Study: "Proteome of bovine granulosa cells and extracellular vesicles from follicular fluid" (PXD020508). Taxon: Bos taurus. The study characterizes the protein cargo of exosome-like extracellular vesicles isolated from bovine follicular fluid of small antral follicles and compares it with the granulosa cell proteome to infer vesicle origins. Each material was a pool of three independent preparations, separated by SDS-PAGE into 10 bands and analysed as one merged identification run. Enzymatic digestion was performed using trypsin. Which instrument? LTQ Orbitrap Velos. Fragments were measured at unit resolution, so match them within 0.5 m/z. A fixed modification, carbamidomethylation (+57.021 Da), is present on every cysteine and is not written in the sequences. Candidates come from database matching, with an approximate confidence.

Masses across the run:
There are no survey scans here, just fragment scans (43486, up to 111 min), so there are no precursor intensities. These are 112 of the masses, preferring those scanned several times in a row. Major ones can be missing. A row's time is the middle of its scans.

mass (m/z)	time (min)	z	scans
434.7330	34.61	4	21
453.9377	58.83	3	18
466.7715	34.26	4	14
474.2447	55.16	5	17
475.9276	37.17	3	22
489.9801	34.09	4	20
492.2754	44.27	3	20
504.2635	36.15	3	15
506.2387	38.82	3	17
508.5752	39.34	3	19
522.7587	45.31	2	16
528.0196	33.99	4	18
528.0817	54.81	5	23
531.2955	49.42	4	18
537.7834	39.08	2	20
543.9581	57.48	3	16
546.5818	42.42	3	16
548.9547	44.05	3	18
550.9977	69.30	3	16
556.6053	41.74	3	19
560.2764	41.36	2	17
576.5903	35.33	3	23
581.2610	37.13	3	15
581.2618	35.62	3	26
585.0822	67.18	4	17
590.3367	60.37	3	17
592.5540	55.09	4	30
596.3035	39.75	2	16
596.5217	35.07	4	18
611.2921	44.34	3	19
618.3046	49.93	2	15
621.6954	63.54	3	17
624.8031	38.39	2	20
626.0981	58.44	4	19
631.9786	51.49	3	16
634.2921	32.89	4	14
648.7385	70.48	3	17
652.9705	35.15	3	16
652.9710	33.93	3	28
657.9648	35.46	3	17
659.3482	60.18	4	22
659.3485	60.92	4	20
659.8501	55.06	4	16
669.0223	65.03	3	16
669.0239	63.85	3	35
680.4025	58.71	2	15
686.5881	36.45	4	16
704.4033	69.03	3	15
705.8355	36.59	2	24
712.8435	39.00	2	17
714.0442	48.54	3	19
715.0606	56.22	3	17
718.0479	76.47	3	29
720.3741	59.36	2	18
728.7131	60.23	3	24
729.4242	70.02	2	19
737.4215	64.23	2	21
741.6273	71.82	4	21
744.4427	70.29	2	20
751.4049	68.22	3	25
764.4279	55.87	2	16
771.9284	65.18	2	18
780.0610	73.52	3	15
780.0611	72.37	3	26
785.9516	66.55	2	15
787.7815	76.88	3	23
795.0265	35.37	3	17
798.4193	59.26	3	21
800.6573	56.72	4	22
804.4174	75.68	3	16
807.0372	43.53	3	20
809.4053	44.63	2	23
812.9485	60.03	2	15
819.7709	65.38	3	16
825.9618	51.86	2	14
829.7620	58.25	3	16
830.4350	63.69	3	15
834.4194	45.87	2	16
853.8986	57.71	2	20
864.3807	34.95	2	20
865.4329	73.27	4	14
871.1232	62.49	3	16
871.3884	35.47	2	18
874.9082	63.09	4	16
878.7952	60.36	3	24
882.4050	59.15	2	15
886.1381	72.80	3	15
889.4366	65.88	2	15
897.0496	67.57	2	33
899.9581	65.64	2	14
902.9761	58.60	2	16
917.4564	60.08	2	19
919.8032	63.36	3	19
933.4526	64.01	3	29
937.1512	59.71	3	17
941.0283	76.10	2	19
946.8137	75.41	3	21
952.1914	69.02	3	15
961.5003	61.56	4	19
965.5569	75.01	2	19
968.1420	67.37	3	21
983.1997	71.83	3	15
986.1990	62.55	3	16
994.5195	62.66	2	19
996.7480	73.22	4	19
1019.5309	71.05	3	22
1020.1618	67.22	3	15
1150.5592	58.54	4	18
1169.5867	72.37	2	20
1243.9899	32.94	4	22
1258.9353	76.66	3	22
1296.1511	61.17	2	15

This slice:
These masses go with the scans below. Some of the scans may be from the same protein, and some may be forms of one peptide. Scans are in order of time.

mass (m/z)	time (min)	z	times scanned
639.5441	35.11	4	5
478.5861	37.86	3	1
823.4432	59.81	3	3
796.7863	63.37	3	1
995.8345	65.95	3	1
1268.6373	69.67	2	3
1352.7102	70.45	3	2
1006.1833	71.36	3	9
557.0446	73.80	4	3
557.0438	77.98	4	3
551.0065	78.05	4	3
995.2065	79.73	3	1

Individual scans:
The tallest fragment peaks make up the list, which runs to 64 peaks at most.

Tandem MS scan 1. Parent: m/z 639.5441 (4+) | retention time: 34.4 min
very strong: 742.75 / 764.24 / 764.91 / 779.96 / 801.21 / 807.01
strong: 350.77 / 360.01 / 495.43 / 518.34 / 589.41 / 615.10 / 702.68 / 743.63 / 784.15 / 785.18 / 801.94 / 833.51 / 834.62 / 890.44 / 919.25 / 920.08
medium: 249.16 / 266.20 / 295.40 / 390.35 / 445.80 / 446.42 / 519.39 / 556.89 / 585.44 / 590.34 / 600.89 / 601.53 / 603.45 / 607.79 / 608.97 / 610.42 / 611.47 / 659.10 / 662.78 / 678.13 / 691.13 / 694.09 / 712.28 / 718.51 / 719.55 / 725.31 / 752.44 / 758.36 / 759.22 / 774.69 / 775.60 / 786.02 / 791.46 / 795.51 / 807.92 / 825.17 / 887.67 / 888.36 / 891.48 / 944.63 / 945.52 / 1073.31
Top candidate: LQPYSWNCVSQSVKCEPTEDK [very likely, 90%]
Peak identities: 718.51 is y6 | 360.01 is y6²⁺ | 758.36 is b6-NH3 | 295.40 is y5²⁺ or b5²⁺ | 589.41 is y5 or b5 | 775.60 is b13²⁺ or b6 | 719.55 is y6+i

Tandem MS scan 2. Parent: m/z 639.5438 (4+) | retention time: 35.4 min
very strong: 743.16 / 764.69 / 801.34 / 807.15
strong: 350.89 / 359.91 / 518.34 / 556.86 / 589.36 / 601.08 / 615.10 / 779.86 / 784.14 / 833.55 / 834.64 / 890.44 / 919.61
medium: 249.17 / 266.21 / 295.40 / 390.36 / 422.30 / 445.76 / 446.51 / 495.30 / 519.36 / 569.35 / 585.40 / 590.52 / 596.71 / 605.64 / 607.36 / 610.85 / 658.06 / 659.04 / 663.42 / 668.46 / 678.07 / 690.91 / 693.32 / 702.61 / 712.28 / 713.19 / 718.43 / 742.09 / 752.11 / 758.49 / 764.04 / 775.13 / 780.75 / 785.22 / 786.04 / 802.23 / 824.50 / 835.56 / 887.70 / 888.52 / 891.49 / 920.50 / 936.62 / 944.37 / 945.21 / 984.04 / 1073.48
Top candidate: LQPYSWNCVSQSVKCEPTEDK [very likely, 90%]
Peak identities: 718.43 is y6 | 359.91 is y6²⁺ | 596.71 is y10²⁺ | 919.61 is b15²⁺ | 758.49 is b6-NH3 | 295.40 is y5²⁺ or b5²⁺ | 589.36 is y5 or b5 | 984.04 is y16²⁺ or b16²⁺

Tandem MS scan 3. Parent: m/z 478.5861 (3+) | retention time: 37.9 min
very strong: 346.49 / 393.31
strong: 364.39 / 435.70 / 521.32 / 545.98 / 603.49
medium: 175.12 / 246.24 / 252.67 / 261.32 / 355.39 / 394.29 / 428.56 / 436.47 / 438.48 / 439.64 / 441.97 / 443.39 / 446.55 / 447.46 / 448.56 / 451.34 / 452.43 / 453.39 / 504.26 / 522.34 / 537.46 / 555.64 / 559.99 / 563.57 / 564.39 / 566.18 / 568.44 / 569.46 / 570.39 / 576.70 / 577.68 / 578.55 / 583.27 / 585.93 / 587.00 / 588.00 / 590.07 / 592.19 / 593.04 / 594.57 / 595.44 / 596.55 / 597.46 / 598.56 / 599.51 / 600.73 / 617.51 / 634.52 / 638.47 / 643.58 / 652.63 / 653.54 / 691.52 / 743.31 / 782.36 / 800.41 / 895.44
Top candidate: EVDRNEGLKFAR [near certain, 99%]
Peak identities: 175.12 is y1 | 246.24 is y2 | 393.31 is y3 | 521.32 is y4 | 634.52 is y5 | 691.52 is y6 | 346.49 is y6²⁺ | 545.98 is y9²⁺ | 364.39 is y9³⁺ | 603.49 is y10²⁺ | 435.70 is y11³⁺ | 743.31 is b6 | 800.41 is b7 | 394.29 is y3+i | 522.34 is y4+i

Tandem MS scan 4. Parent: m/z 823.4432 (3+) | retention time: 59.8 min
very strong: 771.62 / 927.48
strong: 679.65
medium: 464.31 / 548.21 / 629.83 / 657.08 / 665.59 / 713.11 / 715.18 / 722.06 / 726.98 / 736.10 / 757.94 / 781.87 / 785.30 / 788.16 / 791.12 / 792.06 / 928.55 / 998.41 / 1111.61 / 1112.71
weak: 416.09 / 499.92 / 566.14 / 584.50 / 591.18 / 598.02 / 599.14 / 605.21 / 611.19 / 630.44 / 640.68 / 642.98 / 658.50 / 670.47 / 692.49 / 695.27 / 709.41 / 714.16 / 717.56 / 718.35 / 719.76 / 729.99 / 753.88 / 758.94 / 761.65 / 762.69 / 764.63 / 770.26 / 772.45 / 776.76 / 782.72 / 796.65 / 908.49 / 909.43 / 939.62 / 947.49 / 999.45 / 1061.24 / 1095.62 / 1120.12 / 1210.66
Top candidate: no confident match

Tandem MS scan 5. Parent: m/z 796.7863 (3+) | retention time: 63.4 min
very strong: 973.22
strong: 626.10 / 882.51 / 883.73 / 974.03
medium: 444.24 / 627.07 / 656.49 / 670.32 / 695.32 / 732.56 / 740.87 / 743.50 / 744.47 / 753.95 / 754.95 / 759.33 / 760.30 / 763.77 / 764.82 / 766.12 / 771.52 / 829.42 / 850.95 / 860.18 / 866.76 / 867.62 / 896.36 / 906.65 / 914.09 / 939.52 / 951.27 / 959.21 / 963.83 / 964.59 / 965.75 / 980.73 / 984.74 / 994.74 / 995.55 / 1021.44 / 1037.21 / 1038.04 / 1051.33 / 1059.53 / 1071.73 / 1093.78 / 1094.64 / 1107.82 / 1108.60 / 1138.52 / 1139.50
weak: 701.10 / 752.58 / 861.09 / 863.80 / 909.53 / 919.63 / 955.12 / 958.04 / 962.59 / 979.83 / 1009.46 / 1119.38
Top candidate: TWRPEEPIEVIRPEIAALIR [near certain, 99%]
Peak identities: 656.49 is y6 | 882.51 is y8 | 626.10 is y11²⁺ | 860.18 is y15²⁺ | 973.22 is y17²⁺ | 444.24 is b3 | 670.32 is b5 | 896.36 is b7 | 1009.46 is b8 | 1138.52 is b9 | 753.95 is b12²⁺ | 866.76 is b14²⁺ | 994.74 is b17²⁺ | 1107.82 is b19²⁺ | 1051.33 is y18²⁺ or b18²⁺ | 1139.50 is b9+i

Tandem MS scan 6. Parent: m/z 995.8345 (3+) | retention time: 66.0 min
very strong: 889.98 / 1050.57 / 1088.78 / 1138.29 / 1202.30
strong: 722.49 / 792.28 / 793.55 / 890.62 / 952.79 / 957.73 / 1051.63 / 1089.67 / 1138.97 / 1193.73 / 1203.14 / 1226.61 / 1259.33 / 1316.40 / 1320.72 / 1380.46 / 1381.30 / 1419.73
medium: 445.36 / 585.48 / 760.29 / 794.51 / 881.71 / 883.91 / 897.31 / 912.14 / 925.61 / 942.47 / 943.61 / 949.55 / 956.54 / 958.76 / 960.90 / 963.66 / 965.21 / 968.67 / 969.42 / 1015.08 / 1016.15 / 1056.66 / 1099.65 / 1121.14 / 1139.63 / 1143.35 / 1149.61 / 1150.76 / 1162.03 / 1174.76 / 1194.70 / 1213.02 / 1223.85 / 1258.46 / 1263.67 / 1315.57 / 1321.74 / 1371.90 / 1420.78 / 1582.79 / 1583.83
Top candidate: ILENIQVFDFTFSPEEM[Oxidation]KQLDALNK [near certain, 99%]
Peak identities: 445.36 is y4 | 760.29 is y13²⁺ | 883.91 is y15²⁺ | 1015.08 is y17²⁺ | 1088.78 is y18²⁺ | 1138.29 is y19²⁺ | 1202.30 is y20²⁺ | 1315.57 is y22²⁺ | 1380.46 is y23²⁺ | 1320.72 is b11 | 957.73 is y16²⁺ or b8 | 1321.74 is b11+i

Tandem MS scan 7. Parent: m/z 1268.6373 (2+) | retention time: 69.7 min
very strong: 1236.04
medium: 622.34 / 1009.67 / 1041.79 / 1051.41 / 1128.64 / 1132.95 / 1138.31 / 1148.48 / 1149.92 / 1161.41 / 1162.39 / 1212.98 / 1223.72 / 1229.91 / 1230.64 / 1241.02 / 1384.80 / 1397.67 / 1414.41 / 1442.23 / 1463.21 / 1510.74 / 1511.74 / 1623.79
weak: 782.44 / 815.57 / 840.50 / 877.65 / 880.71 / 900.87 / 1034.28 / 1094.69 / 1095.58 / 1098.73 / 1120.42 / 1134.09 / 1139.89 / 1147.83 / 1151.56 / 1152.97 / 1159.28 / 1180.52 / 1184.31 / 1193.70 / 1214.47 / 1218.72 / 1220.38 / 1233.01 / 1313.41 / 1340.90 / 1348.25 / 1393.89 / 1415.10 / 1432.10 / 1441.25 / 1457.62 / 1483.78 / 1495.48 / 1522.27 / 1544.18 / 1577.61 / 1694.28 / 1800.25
Top candidate: GAILGTEASIILGQEQDAFAGGFDR [very likely, 90%]
Peak identities: 622.34 is y6 | 840.50 is y8 | 1397.67 is y13 | 1510.74 is y14 | 1623.79 is y15 | 1148.48 is y22²⁺ | 782.44 is b9-H2O | 1511.74 is y14+i

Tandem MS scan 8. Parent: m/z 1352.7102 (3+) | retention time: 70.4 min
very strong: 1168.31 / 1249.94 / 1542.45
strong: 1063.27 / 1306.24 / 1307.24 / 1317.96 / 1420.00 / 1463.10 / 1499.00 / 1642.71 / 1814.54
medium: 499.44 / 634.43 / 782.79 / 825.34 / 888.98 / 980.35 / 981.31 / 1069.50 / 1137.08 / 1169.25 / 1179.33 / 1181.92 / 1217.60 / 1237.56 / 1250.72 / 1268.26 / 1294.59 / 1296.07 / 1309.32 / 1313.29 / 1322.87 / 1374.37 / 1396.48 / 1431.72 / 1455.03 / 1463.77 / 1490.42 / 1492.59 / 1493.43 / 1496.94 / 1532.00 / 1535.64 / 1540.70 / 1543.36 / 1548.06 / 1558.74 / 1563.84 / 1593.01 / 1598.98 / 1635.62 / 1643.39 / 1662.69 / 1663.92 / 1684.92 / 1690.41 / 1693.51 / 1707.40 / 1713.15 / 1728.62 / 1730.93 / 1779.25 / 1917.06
Top candidate: NWQTAATSLSASNLIYPIFVTDVPDDKQPIASLPGVAR [very likely, 90%]
Peak identities: 499.44 is y5 | 1563.84 is y15 | 1662.69 is y16 | 1063.27 is y20²⁺ | 1168.31 is y22²⁺ | 1249.94 is y23²⁺ | 1306.24 is y24²⁺ | 1420.00 is y26²⁺ | 1463.10 is y27²⁺ | 1499.00 is y28²⁺ | 1542.45 is y29²⁺ | 1598.98 is y30²⁺ | 1642.71 is y31²⁺ | 1728.62 is y33²⁺ | 1814.54 is y35²⁺ | 1558.74 is b15 | 1296.07 is b24²⁺ | 1779.25 is b33²⁺ | 1540.70 is b15-H2O | 980.35 is y10 or y19-H2O²⁺

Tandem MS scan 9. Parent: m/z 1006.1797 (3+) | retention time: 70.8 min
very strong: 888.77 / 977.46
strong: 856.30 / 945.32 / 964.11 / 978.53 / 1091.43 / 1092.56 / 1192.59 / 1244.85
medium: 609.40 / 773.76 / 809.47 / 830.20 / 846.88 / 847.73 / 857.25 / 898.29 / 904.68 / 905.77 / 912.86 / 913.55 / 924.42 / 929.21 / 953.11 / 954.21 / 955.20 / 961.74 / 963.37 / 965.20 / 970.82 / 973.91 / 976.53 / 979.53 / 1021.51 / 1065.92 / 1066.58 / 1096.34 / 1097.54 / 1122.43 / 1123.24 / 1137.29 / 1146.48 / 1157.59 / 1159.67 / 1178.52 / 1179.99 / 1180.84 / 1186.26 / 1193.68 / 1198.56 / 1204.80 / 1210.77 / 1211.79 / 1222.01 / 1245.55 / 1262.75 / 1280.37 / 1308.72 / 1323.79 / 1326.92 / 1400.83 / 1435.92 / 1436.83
Top candidate: LGRPTLSSEVGIIICDITNPASLDEM[Oxidation]AK [very likely, 90%]
Peak identities: 609.40 is y5 | 809.47 is y7 | 977.46 is y9 | 1091.43 is y10 | 1192.59 is y11 | 1210.77 is b12 | 1323.79 is b13 | 1436.83 is b14 | 1204.80 is b23²⁺ | 1326.92 is b25²⁺ | 1435.92 is b27²⁺ | 978.53 is y9+i | 1092.56 is y10+i | 1211.79 is b12+i

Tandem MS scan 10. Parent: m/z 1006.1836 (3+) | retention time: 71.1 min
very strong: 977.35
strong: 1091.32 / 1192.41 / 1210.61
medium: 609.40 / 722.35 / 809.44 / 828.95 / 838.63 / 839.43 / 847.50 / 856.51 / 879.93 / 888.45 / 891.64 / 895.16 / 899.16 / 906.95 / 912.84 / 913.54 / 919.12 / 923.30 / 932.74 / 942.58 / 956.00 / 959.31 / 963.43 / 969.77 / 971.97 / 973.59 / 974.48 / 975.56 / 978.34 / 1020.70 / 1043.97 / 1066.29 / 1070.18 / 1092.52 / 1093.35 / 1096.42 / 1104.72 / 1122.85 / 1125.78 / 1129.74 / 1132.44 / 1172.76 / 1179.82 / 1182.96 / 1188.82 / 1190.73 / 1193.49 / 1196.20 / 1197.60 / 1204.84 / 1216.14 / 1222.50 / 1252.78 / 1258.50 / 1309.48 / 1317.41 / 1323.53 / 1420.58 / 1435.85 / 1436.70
The same precursor as scan 9 and at about the same time. The peaks in common include scan 9's b12, b13, b23²⁺, b27²⁺, y7, y9, y10 and y11.
Top candidate: LGRPTLSSEVGIIICDITNPASLDEM[Oxidation]AK [very likely, 90%]
Peak identities: 722.35 is y6 | 809.44 is y7 | 977.35 is y9 | 1091.32 is y10 | 1192.41 is y11 | 1420.58 is y13 | 1210.61 is b12 | 1323.53 is b13 | 856.51 is b16²⁺ | 912.84 is b17²⁺ | 963.43 is b18²⁺ | 1020.70 is b19²⁺ | 1104.72 is b21²⁺ | 1204.84 is b23²⁺ | 1435.85 is b27²⁺ | 959.31 is y9-H2O | 923.30 is b9-H2O | 847.50 is y15²⁺ or b16-H2O²⁺ | 978.34 is y9+i | 1193.49 is y11+i

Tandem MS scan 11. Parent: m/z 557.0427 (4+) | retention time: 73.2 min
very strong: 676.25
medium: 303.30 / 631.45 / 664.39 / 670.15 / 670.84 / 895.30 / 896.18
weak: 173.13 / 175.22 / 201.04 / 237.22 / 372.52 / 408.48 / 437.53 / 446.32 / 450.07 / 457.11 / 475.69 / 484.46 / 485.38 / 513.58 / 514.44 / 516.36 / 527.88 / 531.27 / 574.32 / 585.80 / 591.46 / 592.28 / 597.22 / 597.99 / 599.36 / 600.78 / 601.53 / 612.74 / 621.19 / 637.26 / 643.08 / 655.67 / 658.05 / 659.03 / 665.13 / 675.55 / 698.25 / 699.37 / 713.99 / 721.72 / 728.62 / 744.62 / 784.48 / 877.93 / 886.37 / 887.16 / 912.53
Top candidate: LQRGGSAPEGAAYAAPPRGSSPK [near certain, 99%]
Peak identities: 631.45 is y6 | 670.15 is b7 | 457.11 is y5-H2O | 895.30 is b19-H2O²⁺

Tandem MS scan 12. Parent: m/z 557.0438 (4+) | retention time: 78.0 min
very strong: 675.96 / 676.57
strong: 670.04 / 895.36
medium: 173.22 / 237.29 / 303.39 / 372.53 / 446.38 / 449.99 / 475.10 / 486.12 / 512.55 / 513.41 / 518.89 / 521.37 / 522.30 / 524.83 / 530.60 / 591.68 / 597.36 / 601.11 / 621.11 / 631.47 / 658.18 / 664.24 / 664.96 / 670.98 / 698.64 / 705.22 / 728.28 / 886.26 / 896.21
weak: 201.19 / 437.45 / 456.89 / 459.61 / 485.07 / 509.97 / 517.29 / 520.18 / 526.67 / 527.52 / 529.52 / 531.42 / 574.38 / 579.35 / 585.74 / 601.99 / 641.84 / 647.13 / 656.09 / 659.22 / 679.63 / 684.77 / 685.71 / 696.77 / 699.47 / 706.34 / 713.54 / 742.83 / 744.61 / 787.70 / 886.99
Top candidate: LQRGGSAPEGAAYAAPPRGSSPK [toss-up, 45%] / other [toss-up, 55%]
Peak identities: 475.10 is y5 | 728.28 is y7 | 601.11 is y12²⁺ | 886.26 is y19²⁺ | 670.04 is b7 | 895.36 is b19-H2O²⁺ | 664.96 is y14²⁺ or b14²⁺ | 670.98 is b7+i

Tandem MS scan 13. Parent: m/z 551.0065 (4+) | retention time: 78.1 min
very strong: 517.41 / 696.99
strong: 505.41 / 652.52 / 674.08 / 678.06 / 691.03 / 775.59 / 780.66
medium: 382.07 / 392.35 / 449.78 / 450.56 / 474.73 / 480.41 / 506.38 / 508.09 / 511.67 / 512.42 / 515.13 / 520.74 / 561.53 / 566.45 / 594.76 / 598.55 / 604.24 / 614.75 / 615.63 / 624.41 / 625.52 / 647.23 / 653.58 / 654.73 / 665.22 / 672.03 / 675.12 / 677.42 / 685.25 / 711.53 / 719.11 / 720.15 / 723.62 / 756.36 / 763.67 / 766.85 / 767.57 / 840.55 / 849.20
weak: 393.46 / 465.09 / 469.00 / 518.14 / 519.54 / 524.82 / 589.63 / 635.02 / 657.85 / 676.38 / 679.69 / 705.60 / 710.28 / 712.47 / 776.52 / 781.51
Top candidate: MLFLM[Oxidation]MCHPNFDKMLEK [very likely, 85%] / MLFLMM[Oxidation]CHPNFDKMLEK [long shot, 5%]
Peak identities, assuming the first: 763.67 is y6 | 775.59 is y12²⁺ | 517.41 is y12³⁺ | 849.20 is y13²⁺ | 691.03 is y16³⁺ | 392.35 is b3 | 505.41 is b4 | 652.52 is b5 | 393.46 is b3+i | 506.38 is b4+i | 653.58 is b5+i

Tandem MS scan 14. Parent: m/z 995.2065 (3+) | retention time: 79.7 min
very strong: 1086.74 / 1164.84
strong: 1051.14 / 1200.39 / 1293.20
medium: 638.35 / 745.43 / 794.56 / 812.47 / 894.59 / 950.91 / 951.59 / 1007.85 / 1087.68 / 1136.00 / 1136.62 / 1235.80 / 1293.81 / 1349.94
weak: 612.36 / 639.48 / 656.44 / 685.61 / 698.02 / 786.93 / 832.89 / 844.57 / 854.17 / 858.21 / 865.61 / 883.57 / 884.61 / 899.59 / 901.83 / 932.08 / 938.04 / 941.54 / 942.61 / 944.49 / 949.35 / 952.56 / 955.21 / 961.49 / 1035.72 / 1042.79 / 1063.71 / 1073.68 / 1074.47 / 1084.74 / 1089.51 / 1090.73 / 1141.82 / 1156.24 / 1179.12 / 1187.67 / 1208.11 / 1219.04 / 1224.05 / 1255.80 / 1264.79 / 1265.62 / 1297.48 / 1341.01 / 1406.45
Top candidate: MSIGPVGAQPLLM[Oxidation]VPRRPGYGTM[Oxidation]GKPIK [toss-up, 40%] / M[Oxidation]SIGPVGAQPLLM[Oxidation]VPRRPGYGTMGKPIK [long shot, 10%] / other [toss-up, 50%]
Peak identities, assuming the first: 1136.62 is y20²⁺ | 1200.39 is y22²⁺ | 1293.81 is b13-H2O | 745.43 is b15-H2O²⁺ | 1164.84 is y11 or b12

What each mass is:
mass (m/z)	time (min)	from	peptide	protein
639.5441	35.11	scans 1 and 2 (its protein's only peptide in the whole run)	LQPYSWNCVSQSVKCEPTEDK	Phospholipase A2 (A0AAA9TQC6) (rests on one peptide)
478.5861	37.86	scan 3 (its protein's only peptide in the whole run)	EVDRNEGLKFAR	RAB18 (rests on one peptide)
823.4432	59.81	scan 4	unassigned	-
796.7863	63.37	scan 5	TWRPEEPIEVIRPEIAALIR	GPX8
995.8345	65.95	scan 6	ILENIQVFDFTFSPEEM[Oxidation]KQLDALNK	AKR1A1
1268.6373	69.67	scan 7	GAILGTEASIILGQEQDAFAGGFDR	CRP
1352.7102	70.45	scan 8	NWQTAATSLSASNLIYPIFVTDVPDDKQPIASLPGVAR	ALAD
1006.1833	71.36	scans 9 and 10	LGRPTLSSEVGIIICDITNPASLDEM[Oxidation]AK	SCCPDH
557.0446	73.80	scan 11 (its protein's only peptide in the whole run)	LQRGGSAPEGAAYAAPPRGSSPK	CTNND2 (rests on one peptide)
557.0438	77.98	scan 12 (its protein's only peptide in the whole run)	LQRGGSAPEGAAYAAPPRGSSPK (only a guess)	CTNND2, if the peptide is right (rests on one peptide)
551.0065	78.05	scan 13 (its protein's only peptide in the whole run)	MLFLM[Oxidation]MCHPNFDKMLEK (site uncertain)	TOGARAM1 (rests on one peptide)
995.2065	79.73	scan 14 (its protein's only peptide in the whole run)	MSIGPVGAQPLLM[Oxidation]VPRRPGYGTM[Oxidation]GKPIK (only a guess)	AGO3, if the peptide is right (rests on one peptide)